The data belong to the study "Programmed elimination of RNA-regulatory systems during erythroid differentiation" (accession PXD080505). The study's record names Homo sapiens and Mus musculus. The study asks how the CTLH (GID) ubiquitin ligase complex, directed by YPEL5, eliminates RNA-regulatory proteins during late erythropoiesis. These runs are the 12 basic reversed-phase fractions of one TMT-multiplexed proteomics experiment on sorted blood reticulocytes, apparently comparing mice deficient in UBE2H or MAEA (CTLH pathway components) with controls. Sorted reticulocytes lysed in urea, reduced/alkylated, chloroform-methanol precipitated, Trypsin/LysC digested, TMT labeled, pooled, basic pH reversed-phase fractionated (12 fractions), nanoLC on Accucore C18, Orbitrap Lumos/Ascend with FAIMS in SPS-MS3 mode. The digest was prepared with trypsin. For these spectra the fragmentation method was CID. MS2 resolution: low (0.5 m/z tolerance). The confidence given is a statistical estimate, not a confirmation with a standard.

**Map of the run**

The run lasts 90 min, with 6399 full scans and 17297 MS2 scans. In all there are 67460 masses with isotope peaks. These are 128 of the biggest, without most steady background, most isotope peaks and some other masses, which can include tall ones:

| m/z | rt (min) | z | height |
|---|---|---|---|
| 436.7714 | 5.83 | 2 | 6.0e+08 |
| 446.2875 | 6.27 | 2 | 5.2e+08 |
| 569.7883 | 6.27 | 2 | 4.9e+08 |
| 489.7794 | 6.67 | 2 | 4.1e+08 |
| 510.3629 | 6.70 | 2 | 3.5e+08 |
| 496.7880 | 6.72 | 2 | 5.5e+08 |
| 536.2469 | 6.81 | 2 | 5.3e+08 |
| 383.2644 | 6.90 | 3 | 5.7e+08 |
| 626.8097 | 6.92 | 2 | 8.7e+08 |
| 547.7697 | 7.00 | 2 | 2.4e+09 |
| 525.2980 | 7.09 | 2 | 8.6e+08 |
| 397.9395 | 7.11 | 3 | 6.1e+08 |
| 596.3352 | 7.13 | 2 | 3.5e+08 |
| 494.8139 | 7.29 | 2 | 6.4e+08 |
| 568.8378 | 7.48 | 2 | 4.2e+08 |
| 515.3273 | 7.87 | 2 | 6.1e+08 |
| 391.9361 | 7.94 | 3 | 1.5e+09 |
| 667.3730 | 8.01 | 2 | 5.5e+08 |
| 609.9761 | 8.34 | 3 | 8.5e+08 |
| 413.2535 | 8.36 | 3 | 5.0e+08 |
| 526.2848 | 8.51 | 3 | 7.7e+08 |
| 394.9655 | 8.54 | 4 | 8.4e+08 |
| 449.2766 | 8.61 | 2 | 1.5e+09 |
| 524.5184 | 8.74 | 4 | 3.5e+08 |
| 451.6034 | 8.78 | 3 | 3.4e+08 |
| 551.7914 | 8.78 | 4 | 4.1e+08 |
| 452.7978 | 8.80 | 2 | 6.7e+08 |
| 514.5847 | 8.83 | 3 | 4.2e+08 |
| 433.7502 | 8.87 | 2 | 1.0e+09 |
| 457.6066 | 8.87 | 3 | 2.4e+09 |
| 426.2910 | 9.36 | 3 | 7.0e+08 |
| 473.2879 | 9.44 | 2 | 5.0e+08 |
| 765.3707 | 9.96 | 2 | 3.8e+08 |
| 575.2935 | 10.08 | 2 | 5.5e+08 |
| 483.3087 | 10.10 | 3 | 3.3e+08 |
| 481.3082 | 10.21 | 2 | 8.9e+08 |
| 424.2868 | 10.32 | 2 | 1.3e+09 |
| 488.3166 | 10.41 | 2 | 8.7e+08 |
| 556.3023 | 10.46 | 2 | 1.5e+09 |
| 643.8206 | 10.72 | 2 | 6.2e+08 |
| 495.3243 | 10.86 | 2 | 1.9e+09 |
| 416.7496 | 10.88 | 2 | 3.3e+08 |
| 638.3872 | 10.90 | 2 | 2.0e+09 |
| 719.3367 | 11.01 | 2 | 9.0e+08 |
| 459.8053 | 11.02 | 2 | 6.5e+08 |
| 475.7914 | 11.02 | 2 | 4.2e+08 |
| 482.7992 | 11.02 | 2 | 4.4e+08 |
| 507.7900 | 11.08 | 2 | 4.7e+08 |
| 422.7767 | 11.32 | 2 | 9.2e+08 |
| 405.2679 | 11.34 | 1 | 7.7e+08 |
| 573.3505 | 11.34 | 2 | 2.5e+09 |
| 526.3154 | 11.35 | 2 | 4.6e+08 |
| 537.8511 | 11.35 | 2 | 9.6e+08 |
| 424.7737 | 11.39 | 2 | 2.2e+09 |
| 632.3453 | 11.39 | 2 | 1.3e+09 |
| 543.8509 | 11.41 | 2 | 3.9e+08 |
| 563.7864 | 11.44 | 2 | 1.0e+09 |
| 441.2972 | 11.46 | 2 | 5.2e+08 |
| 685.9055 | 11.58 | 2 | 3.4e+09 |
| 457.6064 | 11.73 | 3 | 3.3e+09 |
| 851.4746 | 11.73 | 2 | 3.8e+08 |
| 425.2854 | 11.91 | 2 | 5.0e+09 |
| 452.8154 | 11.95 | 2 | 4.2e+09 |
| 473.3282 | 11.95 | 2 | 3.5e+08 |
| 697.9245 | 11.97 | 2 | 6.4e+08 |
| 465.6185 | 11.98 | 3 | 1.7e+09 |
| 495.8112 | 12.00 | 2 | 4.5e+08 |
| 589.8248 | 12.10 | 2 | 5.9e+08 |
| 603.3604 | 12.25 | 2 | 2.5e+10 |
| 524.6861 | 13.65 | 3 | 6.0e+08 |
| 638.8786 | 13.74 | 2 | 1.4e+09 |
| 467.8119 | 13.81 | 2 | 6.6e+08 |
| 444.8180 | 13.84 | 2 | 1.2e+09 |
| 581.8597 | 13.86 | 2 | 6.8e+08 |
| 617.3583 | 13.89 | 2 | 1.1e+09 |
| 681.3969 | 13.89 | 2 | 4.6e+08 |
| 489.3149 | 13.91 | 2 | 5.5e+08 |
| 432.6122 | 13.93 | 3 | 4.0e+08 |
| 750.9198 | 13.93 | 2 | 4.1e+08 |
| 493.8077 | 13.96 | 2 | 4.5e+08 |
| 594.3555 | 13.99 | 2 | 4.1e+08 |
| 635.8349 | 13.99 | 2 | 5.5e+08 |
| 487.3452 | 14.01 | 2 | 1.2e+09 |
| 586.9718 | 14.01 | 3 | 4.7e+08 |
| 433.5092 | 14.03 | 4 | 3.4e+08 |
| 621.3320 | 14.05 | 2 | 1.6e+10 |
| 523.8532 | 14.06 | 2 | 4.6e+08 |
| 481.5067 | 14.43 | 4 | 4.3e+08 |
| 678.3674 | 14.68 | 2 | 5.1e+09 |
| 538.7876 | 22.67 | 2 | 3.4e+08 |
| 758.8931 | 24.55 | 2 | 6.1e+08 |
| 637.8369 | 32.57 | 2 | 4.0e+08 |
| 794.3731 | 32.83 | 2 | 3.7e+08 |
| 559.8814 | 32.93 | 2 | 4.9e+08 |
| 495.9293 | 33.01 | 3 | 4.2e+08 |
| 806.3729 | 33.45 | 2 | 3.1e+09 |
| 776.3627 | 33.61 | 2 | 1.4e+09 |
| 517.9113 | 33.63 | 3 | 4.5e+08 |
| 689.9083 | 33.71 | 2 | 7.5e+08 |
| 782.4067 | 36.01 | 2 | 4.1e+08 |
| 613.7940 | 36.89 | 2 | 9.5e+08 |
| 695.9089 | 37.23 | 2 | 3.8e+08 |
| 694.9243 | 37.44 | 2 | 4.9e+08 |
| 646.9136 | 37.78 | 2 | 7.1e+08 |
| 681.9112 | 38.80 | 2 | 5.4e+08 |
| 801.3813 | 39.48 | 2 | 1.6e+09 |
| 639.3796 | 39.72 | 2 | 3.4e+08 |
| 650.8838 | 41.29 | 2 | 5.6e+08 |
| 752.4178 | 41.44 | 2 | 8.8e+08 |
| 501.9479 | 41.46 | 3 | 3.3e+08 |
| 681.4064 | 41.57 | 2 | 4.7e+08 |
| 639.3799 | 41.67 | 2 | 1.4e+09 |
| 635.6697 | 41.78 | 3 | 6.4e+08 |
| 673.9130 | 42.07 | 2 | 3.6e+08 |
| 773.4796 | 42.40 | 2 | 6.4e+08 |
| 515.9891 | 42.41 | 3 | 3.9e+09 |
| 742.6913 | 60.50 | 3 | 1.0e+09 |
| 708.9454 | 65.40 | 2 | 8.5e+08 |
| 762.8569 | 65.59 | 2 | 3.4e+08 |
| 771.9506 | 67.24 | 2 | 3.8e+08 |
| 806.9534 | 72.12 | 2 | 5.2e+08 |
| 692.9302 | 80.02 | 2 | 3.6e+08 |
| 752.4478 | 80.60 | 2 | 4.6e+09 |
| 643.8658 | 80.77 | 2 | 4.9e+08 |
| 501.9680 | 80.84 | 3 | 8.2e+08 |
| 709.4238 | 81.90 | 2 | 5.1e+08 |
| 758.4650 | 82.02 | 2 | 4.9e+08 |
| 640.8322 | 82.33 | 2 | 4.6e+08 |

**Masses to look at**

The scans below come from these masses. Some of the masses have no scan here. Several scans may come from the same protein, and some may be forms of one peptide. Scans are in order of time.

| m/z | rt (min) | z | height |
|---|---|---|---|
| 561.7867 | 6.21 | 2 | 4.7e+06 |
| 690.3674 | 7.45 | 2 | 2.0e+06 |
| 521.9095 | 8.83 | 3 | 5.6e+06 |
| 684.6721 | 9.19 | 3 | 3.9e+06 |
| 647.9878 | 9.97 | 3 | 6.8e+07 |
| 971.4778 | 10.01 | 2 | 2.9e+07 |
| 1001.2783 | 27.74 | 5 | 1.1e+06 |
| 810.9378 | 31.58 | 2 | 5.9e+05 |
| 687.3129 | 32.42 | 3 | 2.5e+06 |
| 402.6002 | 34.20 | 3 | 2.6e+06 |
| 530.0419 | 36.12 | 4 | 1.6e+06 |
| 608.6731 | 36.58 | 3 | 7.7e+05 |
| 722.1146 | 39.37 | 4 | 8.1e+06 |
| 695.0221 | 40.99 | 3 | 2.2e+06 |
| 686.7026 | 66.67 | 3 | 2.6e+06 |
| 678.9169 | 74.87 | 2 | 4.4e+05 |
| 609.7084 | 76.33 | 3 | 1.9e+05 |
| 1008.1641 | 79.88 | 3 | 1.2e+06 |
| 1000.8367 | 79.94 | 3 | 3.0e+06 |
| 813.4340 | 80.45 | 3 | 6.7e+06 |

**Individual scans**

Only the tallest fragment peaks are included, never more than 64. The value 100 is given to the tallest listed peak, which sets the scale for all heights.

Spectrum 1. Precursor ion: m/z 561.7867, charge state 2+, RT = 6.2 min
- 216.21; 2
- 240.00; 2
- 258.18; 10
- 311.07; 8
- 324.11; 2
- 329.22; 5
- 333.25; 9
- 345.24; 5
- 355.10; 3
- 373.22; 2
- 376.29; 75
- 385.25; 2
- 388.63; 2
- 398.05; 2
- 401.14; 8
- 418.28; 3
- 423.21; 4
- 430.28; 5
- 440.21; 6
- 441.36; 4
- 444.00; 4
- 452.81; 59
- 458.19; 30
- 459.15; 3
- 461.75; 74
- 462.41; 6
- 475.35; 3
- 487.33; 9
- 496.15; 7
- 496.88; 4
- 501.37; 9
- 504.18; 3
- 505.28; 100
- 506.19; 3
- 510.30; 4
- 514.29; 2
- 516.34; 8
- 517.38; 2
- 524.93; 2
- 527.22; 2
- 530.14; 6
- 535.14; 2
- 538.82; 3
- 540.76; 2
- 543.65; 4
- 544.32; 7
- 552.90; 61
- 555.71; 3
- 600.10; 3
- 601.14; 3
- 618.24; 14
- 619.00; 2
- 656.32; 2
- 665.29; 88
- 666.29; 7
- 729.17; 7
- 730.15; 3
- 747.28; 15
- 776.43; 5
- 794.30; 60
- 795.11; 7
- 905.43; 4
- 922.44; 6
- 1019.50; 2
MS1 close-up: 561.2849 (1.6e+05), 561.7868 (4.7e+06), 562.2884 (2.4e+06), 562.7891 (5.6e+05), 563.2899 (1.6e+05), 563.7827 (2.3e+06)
Putative peptide: LSQEC[+57.0215]EK[+229.1629]
Assignment confidence: near certain, 99%
Not ruled out: none
From: Heat shock 70 kDa protein 4 (Hspa4, Q61316)
Ions assigned:
ion	m/z
y1+	376.29
y2+	505.28
y3+	665.29
y4+	794.30
y5+	922.44
y5++	461.75
b3+	329.22
b4+	458.19
b5+	618.24
b6+	747.28
y2-H2O+	487.33
y4-H2O+	776.43
y5-NH3+	905.43
y5-H2O++	452.81
b3-H2O+	311.07
b4-H2O+	440.21
b5-NH3+	601.14
b6-H2O+	729.17
parent-H2O++	552.90
b4+ 13C	459.15
y2+ 13C	506.19
y3+ 13C	666.29
y4+ 13C	795.11

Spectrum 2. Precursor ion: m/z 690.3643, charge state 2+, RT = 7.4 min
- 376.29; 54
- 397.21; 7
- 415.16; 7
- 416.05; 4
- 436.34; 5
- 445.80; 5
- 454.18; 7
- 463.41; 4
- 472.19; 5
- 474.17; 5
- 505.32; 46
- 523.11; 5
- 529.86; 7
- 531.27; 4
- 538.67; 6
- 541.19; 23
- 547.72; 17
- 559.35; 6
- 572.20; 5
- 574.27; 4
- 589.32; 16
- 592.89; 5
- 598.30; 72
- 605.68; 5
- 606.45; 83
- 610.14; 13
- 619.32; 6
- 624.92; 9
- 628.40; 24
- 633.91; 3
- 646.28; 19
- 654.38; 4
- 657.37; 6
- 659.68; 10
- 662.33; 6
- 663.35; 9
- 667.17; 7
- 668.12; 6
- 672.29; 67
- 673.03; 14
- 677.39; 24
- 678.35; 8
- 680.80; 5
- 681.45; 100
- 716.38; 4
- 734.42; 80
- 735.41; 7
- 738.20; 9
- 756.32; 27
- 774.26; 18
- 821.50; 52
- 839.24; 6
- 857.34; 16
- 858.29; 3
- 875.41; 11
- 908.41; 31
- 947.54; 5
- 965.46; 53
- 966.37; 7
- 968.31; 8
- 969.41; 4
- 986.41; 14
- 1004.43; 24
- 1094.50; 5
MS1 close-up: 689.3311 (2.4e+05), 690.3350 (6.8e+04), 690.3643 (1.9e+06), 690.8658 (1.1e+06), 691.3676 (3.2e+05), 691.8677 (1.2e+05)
Putative peptide: LATEGSSGATEK[+229.1629]
Assignment confidence: near certain, 99%
Not ruled out: none
From: BSD domain-containing protein 1 (Bsdc1, Q80Y55)
Ions assigned:
ion	m/z
y1+	376.29
y2+	505.32
y3+	606.45
y4+	677.39
y5+	734.42
y6+	821.50
y7+	908.41
y8+	965.46
y9+	1094.50
y9++	547.72
y10++	598.30
y11++	633.91
b4+	415.16
b5+	472.19
b6+	559.35
b7+	646.28
b9+	774.26
b10+	875.41
b11+	1004.43
y5-H2O+	716.38
y8-H2O+	947.54
y11-H2O++	624.92
b4-H2O+	397.21
b5-H2O+	454.18
b6-H2O+	541.19
b9-H2O+	756.32
b10-H2O+	857.34
b11-H2O+	986.41
a6+	531.27
y3-NH3+ or y10-H2O++	589.32
parent-H2O++	681.45
y4+ 13C	678.35
y5+ 13C	735.41
b10-H2O+ 13C	858.29
y8+ 13C	966.37

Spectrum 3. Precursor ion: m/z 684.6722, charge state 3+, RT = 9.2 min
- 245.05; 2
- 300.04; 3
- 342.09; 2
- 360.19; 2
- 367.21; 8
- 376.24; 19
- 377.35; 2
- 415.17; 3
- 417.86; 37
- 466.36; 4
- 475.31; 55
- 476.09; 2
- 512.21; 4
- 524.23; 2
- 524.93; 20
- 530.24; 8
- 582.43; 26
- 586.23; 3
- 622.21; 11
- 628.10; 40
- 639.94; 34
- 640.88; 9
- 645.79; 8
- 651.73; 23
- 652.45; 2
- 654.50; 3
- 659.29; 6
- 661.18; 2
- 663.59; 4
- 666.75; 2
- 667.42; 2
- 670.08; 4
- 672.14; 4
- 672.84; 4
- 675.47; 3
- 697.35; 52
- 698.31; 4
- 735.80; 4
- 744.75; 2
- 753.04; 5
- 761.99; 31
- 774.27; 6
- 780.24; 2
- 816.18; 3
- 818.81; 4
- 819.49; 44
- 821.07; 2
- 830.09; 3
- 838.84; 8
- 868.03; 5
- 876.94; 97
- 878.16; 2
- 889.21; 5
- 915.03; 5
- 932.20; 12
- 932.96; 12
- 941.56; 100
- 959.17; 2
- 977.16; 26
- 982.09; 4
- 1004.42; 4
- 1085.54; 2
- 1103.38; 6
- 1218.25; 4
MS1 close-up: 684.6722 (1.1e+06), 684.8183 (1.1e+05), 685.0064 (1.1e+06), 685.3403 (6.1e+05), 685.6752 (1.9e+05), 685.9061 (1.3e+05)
Putative peptide: VAEDDEDDDVDTK[+229.1629]K[+229.1629]
Assignment confidence: near certain, 99%
Not ruled out: none
From: Prothymosin alpha (Ptma, P26350)
Ions assigned:
ion	m/z
y1+	376.24
y3++	417.86
y4++	475.31
y5++	524.93
y6++	582.43
y7++	639.94
y8++	697.35
y9++	761.99
y10++	819.49
y11++	876.94
y12++	941.56
y12+++	628.10
y13++	977.16
b3+	300.04
b4+	415.17
b5+	530.24
b6+	659.29
b7+	774.27
b8+	889.21
b9+	1004.42
b10+	1103.38
b13++	838.84
y13-H2O+++	645.79
b5-H2O+	512.21
y1+ 13C	377.35

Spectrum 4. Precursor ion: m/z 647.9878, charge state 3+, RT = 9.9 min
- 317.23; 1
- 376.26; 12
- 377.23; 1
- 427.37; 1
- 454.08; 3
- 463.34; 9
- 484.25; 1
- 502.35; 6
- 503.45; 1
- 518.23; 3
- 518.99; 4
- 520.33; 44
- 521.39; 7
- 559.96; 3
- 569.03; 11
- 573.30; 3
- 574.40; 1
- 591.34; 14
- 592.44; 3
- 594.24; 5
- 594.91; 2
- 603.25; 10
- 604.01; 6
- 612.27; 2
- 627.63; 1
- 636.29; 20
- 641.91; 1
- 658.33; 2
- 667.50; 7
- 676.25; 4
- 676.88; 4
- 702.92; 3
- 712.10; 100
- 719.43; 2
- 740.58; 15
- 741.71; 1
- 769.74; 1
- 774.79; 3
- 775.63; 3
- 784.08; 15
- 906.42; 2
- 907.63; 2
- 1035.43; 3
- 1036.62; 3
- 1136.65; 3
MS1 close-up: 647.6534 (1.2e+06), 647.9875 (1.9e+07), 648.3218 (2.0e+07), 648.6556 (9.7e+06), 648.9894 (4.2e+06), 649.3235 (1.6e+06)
Putative peptide: [+229.1629]-AESEEMETSQAGSK[+229.1629]
Assignment confidence: near certain, 99%
Not ruled out: none
From: Heat shock 70 kDa protein 4 (Hspa4, Q61316)
Ions assigned:
ion	m/z
y1+	376.26
y2+	463.34
y3+	520.33
y4+	591.34
y5+	719.43
y7+	907.63
y8++	518.99
b6+	906.42
b7+	1035.43
b7++	518.23
b8++	569.03
b9++	612.27
b10++	676.25
b11++	712.10
b12++	740.58
b13++	784.08
y3-H2O+	502.35
y4-H2O+	573.30
b9-H2O++	603.25
b11-H2O++	702.92
b13-H2O++	774.79
y1+ 13C	377.23
y3-H2O+ 13C	503.45
y3+ 13C	521.39
y4-H2O+ 13C	574.40
y4+ 13C	592.44

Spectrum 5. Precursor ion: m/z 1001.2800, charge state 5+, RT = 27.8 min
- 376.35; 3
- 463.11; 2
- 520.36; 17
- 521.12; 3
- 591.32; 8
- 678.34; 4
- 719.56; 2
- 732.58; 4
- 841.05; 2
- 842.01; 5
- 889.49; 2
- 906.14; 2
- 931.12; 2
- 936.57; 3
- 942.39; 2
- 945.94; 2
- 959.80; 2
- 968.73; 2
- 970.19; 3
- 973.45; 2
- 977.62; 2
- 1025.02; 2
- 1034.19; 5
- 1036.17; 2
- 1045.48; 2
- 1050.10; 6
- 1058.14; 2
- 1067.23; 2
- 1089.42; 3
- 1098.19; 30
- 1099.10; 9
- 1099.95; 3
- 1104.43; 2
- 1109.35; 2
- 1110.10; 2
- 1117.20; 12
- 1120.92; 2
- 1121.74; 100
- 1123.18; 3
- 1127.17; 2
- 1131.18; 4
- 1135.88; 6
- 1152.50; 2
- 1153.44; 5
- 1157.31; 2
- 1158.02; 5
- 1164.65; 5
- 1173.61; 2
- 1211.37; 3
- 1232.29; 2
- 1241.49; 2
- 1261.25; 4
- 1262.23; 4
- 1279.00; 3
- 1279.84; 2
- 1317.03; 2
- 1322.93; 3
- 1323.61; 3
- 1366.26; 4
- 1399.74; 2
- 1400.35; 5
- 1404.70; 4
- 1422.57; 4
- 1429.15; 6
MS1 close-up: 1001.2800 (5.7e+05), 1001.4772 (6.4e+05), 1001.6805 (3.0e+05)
Putative peptide: [+229.1629]-MQVDQEEPHTEEQQQQPQTPAENK[+229.1629]AESEEMETSQAGSK[+229.1629] via the M+1 peak
Assignment confidence: likely, 80%
Not ruled out: [+229.1629]-MQVDQEEPHTEEQQQQPQTPAEN[+0.9840]K[+229.1629]AESEEMETSQAGSK[+229.1629] - long shot, 5%
From: Heat shock 70 kDa protein 4 (Hspa4, Q61316)
Ions assigned for the first candidate:
ion	m/z
y1+	376.35
y3+	520.36
y4+	591.32
b7+	1089.42
b9+	1323.61
b12++	842.01
b16++	1098.19
b19++	1261.25

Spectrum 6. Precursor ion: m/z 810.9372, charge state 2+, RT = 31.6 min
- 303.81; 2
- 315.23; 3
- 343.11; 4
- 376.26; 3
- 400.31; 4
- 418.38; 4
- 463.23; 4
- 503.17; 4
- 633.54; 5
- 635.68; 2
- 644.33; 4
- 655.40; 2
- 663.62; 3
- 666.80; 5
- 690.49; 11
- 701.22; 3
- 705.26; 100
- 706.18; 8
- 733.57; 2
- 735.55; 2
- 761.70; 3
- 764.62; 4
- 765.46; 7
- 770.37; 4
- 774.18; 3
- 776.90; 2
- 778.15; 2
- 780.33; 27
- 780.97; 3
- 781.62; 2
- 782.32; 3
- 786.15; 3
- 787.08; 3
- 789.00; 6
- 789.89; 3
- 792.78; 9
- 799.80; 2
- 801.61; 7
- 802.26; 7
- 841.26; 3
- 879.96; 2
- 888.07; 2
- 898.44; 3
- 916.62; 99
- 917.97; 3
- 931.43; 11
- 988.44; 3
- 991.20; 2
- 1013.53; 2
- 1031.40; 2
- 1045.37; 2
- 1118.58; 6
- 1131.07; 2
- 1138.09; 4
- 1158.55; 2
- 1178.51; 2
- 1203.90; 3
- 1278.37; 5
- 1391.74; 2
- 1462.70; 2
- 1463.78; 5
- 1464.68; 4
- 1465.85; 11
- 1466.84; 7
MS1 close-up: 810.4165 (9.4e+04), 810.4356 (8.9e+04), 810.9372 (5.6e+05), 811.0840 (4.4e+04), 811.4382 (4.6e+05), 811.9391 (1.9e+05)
Putative peptide: [+229.1629]-LC[+57.0215]SDPEGGLSK[+229.1629]
Assignment confidence: near certain, 99%
Not ruled out: none
From: Zinc finger ZZ-type and EF-hand domain-containing protein 1 (Zzef1, Q5SSH7)
Ions assigned:
ion	m/z
y1+	376.26
y2+	463.23
y4+	633.54
y5+	690.49
y7+	916.62
y8+	1031.40
y9+	1118.58
b1+	343.11
b2+	503.17
b4+	705.26
b6+	931.43
b7+	988.44
b8+	1045.37
b9+	1158.55
y7-H2O+	898.44
y8-H2O+	1013.53
a1+	315.23
b4+ 13C	706.18

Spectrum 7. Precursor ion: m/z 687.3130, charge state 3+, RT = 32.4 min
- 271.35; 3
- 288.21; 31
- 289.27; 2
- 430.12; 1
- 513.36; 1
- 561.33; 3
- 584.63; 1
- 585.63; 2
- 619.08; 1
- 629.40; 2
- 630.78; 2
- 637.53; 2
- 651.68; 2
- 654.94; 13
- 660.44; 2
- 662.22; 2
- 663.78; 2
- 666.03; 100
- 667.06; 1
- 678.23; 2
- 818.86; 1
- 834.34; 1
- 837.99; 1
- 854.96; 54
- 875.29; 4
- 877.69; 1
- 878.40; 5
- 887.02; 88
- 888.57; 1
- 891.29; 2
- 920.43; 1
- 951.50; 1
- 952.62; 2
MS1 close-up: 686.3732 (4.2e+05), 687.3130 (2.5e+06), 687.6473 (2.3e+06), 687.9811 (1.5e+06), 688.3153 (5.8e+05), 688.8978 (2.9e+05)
Putative peptide: [+229.1629]-EAAQMDM[+15.9949]VNDGVEDLR with a sodium ion in place of a proton (+21.982 Da) (unlocalised)
Assignment confidence: long shot, 25%
Not ruled out: [+229.1629]-EAAQM[+15.9949]DMVNDGVEDLR plus a sodium ion in place of a proton (+21.982 Da), site not determined - long shot, 15%
From: Glutathione S-transferase P 1 (Gstp1, P19157), if the peptide is right
Ions assigned for the first candidate:
ion	m/z
y2+	288.21
b6+	875.29
b8++	561.33
b14++	887.02
y2-NH3+	271.35

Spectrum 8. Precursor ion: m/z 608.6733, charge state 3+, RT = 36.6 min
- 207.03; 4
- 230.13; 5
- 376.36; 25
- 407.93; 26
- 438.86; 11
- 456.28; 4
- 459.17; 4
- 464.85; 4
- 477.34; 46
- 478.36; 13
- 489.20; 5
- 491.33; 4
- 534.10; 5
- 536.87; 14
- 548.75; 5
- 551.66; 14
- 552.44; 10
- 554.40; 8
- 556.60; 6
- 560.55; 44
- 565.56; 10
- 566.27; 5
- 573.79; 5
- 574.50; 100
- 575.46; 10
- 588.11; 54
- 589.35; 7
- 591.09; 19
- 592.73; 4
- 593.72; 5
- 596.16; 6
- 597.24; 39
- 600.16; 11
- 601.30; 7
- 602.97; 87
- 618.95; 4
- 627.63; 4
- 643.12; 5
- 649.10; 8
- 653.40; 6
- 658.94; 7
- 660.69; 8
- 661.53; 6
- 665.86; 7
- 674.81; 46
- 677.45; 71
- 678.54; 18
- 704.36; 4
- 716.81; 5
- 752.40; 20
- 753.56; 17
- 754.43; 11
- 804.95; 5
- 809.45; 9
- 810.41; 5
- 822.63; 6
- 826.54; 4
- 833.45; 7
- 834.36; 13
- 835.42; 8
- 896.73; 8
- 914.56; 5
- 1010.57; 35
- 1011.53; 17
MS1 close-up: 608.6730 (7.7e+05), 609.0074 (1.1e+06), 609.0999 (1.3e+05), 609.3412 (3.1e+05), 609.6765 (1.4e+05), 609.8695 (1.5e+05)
Putative peptide: [+229.1629]-YFLVGSNHAETK[+229.1629]
Assignment confidence: near certain, 99%
Not ruled out: none
From: Polyphosphoinositide phosphatase (Fig4, Q91WF7)
Ions assigned:
ion	m/z
y1+	376.36
y2+	477.34
y4+	677.45
y5++	407.93
y6++	464.85
y8++	536.87
y10++	643.12
b3+	653.40
b4+	752.40
b5+	809.45
b7+	1010.57
b8++	574.50
b10++	674.81
b8-H2O++	565.56
parent-H2O+++	602.97
y2+ 13C	478.36
y4+ 13C	678.54
b5+ 13C	810.41
b7+ 13C	1011.53

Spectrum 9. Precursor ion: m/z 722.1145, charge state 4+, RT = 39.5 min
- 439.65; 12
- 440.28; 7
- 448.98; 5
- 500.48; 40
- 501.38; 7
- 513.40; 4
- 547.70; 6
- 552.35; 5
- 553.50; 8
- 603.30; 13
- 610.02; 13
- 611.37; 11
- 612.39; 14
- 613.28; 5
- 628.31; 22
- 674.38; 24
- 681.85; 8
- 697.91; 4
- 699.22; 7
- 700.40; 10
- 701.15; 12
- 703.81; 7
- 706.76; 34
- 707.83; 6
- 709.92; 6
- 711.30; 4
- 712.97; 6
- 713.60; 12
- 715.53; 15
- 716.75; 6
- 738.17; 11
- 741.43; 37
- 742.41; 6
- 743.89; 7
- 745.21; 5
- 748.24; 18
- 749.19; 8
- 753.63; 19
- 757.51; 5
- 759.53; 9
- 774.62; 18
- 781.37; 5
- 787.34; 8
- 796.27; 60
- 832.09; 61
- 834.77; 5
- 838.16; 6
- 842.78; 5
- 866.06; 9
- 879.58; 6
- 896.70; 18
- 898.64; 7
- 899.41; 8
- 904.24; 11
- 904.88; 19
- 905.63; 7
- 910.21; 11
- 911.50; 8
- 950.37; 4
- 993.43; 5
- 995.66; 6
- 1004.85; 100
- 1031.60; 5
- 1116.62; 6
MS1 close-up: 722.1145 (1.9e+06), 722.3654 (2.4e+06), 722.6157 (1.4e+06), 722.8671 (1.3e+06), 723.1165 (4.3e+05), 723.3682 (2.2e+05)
Putative peptide: [+229.1629]-ENC[+57.0215]DK[+229.1629]LETVDETDHLQPLDR
Assignment confidence: near certain, 99%
Not ruled out: none
From: Zinc finger ZZ-type and EF-hand domain-containing protein 1 (Zzef1, Q5SSH7)
Ions assigned:
ion	m/z
y4+	500.48
y5+	628.31
y6+	741.43
y7++	439.65
y8+	993.43
y10++	612.39
y16+++	713.60
b4+	748.24
b6++	610.02
b7++	674.38
b9++	774.62
b10++	832.09
b11++	896.70
b13++	1004.85
b15+++	753.63
b16+++	796.27
y5-NH3+	611.37
y10-H2O++	603.30
y4+ 13C	501.38
y6+ 13C	742.41
b4+ 13C	749.19

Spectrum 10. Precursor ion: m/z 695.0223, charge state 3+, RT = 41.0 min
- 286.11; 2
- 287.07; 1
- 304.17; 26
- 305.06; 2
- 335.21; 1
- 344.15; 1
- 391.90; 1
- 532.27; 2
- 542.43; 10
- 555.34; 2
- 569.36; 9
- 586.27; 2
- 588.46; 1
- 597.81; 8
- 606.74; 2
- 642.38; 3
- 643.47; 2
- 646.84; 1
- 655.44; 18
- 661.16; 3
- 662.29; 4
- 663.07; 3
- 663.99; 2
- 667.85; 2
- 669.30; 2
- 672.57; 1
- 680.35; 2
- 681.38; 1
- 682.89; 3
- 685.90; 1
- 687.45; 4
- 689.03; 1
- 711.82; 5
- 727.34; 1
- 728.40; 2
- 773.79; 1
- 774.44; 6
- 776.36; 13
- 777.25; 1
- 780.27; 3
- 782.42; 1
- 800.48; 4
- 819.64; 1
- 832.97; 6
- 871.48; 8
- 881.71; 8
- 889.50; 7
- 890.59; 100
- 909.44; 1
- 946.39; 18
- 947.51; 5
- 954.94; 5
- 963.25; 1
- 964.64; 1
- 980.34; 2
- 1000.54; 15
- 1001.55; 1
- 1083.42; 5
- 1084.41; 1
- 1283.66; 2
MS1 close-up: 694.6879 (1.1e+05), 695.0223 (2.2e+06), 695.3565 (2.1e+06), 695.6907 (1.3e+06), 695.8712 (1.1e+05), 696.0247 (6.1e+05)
Putative peptide: [+229.1629]-EINTLAEHGDLELDER
Assignment confidence: near certain, 99%
Not ruled out: none
From: Zinc finger ZZ-type and EF-hand domain-containing protein 1 (Zzef1, Q5SSH7)
Ions assigned:
ion	m/z
y2+	304.17
y4+	532.27
y6+	774.44
y7+	889.50
y8+	946.39
y9+	1083.42
y9++	542.43
y11+	1283.66
y11++	642.38
b4+	687.45
b5+	800.48
b6+	871.48
b7+	1000.54
b10++	655.44
b11++	711.82
b12++	776.36
b13++	832.97
b14++	890.59
b15++	954.94
b4-H2O+	669.30
b8++ or b3-NH3+	569.36
y8+ 13C	947.51
b7+ 13C	1001.55
y9+ 13C	1084.41

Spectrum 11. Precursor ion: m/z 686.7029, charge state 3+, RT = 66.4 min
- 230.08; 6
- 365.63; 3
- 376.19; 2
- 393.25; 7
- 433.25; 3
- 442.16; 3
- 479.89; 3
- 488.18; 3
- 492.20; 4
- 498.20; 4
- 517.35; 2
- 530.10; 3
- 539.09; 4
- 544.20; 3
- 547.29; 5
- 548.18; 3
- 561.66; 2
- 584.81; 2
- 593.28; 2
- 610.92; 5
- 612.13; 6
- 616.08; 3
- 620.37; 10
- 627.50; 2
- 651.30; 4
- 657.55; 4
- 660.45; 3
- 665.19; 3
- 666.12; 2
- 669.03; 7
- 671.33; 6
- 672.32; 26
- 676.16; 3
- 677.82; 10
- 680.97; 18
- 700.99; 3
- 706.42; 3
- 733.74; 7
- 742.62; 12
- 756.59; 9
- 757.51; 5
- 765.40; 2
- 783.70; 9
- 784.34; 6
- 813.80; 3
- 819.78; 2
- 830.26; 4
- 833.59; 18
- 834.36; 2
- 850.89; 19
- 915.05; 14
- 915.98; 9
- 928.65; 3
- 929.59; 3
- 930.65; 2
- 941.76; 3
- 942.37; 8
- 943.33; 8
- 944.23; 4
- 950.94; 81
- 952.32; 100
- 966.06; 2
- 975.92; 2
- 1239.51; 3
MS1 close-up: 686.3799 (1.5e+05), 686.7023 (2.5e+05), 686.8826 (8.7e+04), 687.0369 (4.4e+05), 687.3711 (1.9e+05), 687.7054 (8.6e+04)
Putative peptide: [+229.1629]-YVTLIYTNYENGK[+229.1629] plus a sodium ion in place of a proton (+21.982 Da), site not determined
Assignment confidence: very likely, 90%
Not ruled out: none
From: Glutathione S-transferase P 1 (Gstp1, P19157)
Ions assigned:
ion	m/z
y1+	376.19
y2+	433.25
y3+	547.29
y6++	488.18
y8+	1239.51
y8++	620.37
y11++	783.70
y12++	833.59
b1+	393.25
b2+	492.20
b3+	593.28
b4+	706.42
b10++	756.59
b9-H2O++ or b9-NH3++	672.32

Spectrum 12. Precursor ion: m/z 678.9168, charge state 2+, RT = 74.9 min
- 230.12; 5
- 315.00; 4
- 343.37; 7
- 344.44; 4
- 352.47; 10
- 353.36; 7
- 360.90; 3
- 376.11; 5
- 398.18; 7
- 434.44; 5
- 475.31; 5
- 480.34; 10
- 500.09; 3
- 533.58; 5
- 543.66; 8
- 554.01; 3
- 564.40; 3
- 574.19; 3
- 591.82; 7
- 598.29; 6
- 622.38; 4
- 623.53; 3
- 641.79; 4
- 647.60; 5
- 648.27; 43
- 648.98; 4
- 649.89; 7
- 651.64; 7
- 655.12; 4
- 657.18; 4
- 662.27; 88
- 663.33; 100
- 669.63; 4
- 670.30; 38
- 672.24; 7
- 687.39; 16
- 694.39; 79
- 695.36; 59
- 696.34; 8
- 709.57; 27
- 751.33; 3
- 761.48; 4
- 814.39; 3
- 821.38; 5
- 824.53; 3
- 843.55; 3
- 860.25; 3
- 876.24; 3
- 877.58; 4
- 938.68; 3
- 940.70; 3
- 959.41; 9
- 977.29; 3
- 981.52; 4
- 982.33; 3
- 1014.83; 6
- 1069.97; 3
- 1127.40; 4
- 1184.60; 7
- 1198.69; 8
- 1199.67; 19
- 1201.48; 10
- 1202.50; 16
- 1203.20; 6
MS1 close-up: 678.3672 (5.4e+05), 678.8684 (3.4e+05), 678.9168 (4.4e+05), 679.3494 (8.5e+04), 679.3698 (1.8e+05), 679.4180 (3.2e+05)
Putative peptide: [+229.1629]-GFVDLVVK[+229.1629] plus a sodium ion in place of a proton (+21.982 Da), site not determined
Assignment confidence: toss-up, 40%
Not ruled out: none
From: NADH-cytochrome b5 reductase 3 (Cyb5r3, Q9DCN2), if the peptide is right
Ions assigned:
ion	m/z
y2+	475.31
y4+	687.39
y5+	824.53
b2+	434.44
b7+	981.52

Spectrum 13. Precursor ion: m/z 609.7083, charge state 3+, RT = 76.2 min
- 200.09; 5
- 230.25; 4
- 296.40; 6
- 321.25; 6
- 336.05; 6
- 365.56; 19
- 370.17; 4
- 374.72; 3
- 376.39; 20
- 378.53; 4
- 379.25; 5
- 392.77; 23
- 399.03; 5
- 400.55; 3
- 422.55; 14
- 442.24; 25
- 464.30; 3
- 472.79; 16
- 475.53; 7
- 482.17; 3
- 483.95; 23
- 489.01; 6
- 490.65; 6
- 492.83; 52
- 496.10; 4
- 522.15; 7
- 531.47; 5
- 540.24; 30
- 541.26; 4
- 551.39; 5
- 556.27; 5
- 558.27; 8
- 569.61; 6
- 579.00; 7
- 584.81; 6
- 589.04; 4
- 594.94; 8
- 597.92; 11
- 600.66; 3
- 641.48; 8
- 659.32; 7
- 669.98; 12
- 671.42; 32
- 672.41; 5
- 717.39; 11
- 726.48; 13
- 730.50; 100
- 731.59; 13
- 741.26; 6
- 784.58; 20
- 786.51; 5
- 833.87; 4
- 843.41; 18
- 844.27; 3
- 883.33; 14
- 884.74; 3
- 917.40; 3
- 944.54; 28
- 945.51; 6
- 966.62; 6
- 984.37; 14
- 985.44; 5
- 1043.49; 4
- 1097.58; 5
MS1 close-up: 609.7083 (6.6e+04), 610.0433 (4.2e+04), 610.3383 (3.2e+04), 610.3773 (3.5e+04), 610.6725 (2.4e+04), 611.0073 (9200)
Putative peptide: [+229.1629]-QAQNIVTLATS[-18.0106]IK[+229.1629]
Assignment confidence: likely, 75%
Not ruled out: [+229.1629]-QAQNIVTLAT[-18.0106]SIK[+229.1629] - long shot, 10%
From: Citramalyl-CoA lyase, mitochondrial (Clybl, Q8R4N0)
Ions assigned for the first candidate:
ion	m/z
y1+	376.39
y3+	558.27
y4+	659.32
y5+	730.50
y5++	365.56
y6+	843.41
y6++	422.55
y7+	944.54
y7++	472.79
y8+	1043.49
y9++	579.00
b4+	671.42
b5+	784.58
b5++	392.77
b6+	883.33
b6++	442.24
b7+	984.37
b7++	492.83
b8+	1097.58
b9++	584.81
b11++	669.98
b7-H2O++	483.95
b12-H2O++	717.39
b8-H2O++ or b3-NH3+	540.24
b12++ or y12-H2O++	726.48
b4+ 13C	672.41
y5+ 13C	731.59
y6+ 13C	844.27
y7+ 13C	945.51
b7+ 13C	985.44

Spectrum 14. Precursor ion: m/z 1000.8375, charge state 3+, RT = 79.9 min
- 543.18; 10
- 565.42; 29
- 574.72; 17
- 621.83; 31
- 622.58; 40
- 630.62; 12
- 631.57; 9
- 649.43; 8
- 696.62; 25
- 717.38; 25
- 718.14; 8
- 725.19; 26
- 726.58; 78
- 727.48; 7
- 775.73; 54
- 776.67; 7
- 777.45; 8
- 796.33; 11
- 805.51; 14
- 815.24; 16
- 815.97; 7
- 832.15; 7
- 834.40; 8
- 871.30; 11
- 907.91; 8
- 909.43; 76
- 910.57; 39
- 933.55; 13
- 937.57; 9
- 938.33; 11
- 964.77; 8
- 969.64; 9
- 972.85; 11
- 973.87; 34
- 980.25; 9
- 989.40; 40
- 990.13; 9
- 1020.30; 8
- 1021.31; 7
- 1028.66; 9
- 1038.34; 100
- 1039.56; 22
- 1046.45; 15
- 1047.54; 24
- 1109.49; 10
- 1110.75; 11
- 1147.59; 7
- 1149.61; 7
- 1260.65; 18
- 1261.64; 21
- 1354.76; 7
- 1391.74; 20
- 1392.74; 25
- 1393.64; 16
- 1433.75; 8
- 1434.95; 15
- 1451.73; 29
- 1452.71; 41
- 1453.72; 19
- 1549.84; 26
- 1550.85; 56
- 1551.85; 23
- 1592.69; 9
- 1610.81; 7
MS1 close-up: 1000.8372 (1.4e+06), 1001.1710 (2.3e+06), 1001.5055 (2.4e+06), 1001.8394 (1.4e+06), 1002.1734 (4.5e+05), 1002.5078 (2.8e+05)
Putative peptide: [+229.1629]-TIDC[+57.0215]DVITLMGTPSGTAEPYDGTK[+229.1629]
Assignment confidence: near certain, 99%
Not ruled out: none
From: BSD domain-containing protein 1 (Bsdc1, Q80Y55)
Ions assigned:
ion	m/z
y4+	649.43
y6+	909.43
y7+	1038.34
y8+	1109.49
y11+	1354.76
y12+	1451.73
y12++	726.58
y14++	805.51
y15++	871.30
b5+	834.40
b6+	933.55
b8+	1147.59
b9+	1260.65
b10+	1391.74
b12+	1549.84
b12++	775.73
y12-H2O+	1433.75
y12-H2O++	717.38
b16-H2O++	937.57
b7+ or b18++	1046.45
y6+ 13C	910.57

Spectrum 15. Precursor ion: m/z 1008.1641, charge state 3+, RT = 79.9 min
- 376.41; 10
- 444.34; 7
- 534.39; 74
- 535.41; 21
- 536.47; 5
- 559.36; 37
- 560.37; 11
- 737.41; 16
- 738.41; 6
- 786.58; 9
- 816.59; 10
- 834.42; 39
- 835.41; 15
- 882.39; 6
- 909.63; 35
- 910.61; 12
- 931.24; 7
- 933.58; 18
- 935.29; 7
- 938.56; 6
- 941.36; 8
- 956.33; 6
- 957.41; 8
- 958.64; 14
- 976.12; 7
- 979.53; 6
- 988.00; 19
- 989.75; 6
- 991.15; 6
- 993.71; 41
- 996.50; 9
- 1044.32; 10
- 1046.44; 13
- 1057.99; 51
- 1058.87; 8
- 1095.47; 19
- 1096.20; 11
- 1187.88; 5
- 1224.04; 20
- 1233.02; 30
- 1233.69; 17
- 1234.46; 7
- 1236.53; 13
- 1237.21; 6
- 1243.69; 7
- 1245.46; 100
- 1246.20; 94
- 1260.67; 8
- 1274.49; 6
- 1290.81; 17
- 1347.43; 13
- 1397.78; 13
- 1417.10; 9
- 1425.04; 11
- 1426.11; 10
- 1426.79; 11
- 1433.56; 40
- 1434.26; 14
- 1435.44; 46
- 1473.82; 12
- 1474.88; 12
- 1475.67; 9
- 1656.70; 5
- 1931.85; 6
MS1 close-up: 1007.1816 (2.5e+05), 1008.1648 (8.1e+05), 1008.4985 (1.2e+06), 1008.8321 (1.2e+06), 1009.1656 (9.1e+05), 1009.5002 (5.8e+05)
Against scan 14, the neutral mass is about 21.98 Da heavier. Shared peaks include scan 14's b5+, b6+, b9+ and y6+. Shifted by that mass, divided by the ion's charge: that scan's y12+ to 1473.82, y12++ to 737.41, y14++ to 816.59, y15++ to 882.39.
Putative peptide: [+229.1629]-TIDC[+57.0215]DVITLMGTPSGTAEPYDGTK[+229.1629] with a sodium ion in place of a proton (+21.982 Da); the site is not settled
Assignment confidence: very likely, 90%
Not ruled out: none
From: BSD domain-containing protein 1 (Bsdc1, Q80Y55)
Ions assigned:
ion	m/z
y1+	376.41
y3+	534.39
y6+	909.63
y12+	1473.82
y12++	737.41
y14++	816.59
y15++	882.39
y16++	938.56
y19++	1095.47
y21++	1233.02
b2+	444.34
b3+	559.36
b5+	834.42
b6+	933.58
b7+	1046.44
b9+	1260.67
b18++	1057.99
b20++	1187.88
b21++	1245.46
b9-NH3+	1243.69
y3+ 13C	535.41
b3+ 13C	560.37
b5+ 13C	835.41
y6+ 13C	910.61
y12+ 13C	1474.88

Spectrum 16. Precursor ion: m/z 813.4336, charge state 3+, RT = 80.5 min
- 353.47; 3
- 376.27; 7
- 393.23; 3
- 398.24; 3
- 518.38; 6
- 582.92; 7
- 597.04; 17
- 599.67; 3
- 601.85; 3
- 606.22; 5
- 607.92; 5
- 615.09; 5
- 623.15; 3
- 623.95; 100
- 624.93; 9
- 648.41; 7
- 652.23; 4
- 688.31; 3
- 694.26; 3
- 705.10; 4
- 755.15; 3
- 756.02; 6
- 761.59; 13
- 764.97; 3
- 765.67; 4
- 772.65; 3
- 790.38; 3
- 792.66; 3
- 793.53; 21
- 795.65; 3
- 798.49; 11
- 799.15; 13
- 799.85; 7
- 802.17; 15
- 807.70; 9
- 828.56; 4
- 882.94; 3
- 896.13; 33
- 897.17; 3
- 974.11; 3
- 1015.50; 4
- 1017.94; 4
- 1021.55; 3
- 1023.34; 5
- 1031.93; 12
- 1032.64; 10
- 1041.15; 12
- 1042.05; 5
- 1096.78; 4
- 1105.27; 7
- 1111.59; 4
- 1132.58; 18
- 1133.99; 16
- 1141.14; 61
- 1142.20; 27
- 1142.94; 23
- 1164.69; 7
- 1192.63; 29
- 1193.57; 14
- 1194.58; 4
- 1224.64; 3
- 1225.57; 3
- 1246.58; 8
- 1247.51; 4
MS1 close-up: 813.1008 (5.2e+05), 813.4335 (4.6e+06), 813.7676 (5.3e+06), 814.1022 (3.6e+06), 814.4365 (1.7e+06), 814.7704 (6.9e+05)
Putative peptide: [+229.1629]-YVRPGGGFEPNFTLFEK[+229.1629] + a sodium ion in place of a proton (+21.982 Da) (site open)
Assignment confidence: very likely, 90%
Not ruled out: none
From: Glutathione peroxidase 1 (Gpx1, P11352)
Ions assigned:
ion	m/z
y1+	376.27
y8+	1246.58
y8++	623.95
y9++	688.31
y11++	790.38
y14++	896.13
y15++	974.11
b1+	393.23
b3+	648.41
b9+	1192.63
b9++	597.04
b14++	882.94
b16++	1031.93
y7-NH3+	1132.58
parent-H2O+++	807.70
b9+ 13C	1193.57
y8+ 13C	1247.51

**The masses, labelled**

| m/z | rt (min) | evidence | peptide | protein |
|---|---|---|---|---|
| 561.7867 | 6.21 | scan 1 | LSQEC[+57.0215]EK[+229.1629] | Hspa4 |
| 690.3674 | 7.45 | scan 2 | LATEGSSGATEK[+229.1629] | Bsdc1 |
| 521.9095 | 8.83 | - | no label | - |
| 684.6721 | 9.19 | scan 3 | VAEDDEDDDVDTK[+229.1629]K[+229.1629] | Ptma |
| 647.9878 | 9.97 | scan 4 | [+229.1629]-AESEEMETSQAGSK[+229.1629] | Hspa4 |
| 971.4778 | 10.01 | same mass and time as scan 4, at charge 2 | [+229.1629]-AESEEMETSQAGSK[+229.1629] | Hspa4 |
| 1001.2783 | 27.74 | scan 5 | [+229.1629]-MQVDQEEPHTEEQQQQPQTPAENK[+229.1629]AESEEMETSQAGSK[+229.1629] via the M+1 peak (uncertain) | Hspa4 |
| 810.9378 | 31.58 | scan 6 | [+229.1629]-LC[+57.0215]SDPEGGLSK[+229.1629] | Zzef1 |
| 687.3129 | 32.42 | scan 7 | [+229.1629]-EAAQMDM[+15.9949]VNDGVEDLR, carrying a sodium ion in place of a proton (+21.982 Da) at an undetermined site (only a guess) | Gstp1, if the peptide is right |
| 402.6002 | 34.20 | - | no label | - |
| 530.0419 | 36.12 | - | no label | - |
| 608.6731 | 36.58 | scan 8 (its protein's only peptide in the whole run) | [+229.1629]-YFLVGSNHAETK[+229.1629] | Fig4 (rests on one peptide) |
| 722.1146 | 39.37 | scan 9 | [+229.1629]-ENC[+57.0215]DK[+229.1629]LETVDETDHLQPLDR | Zzef1 |
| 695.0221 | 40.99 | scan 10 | [+229.1629]-EINTLAEHGDLELDER | Zzef1 |
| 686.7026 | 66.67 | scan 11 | [+229.1629]-YVTLIYTNYENGK[+229.1629] with a sodium ion in place of a proton (+21.982 Da) (unlocalised) | Gstp1 |
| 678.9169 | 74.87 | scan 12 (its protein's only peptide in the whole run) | [+229.1629]-GFVDLVVK[+229.1629] with a sodium ion in place of a proton (+21.982 Da); the site is not settled (only a guess) | Cyb5r3, if the peptide is right (rests on one peptide) |
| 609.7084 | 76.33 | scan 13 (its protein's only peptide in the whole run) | [+229.1629]-QAQNIVTLATS[-18.0106]IK[+229.1629] (site uncertain) | Clybl (rests on one peptide) |
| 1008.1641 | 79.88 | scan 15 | [+229.1629]-TIDC[+57.0215]DVITLMGTPSGTAEPYDGTK[+229.1629] with a sodium ion in place of a proton (+21.982 Da); the site is not settled | Bsdc1 |
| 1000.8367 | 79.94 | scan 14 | [+229.1629]-TIDC[+57.0215]DVITLMGTPSGTAEPYDGTK[+229.1629] | Bsdc1 |
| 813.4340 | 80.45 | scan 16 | [+229.1629]-YVRPGGGFEPNFTLFEK[+229.1629], carrying a sodium ion in place of a proton (+21.982 Da) at an undetermined site | Gpx1 |

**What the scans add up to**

- Scans 1, 4 and 5: 3 peptides of Heat shock 70 kDa protein 4 (Hspa4, Q61316). These scans cover residues 266-272 and 522-559 of its 841 residues.
- Scans 2, 14 and 15: 2 peptides of BSD domain-containing protein 1 (Bsdc1, Q80Y55). These scans cover residues 62-73 and 96-119 of its 427 residues.
- Scans 6, 9 and 10: 3 peptides of Zinc finger ZZ-type and EF-hand domain-containing protein 1 (Zzef1, Q5SSH7). These scans cover residues 1068-1078, 1439-1458 and 2379-2394 of its 2924 residues.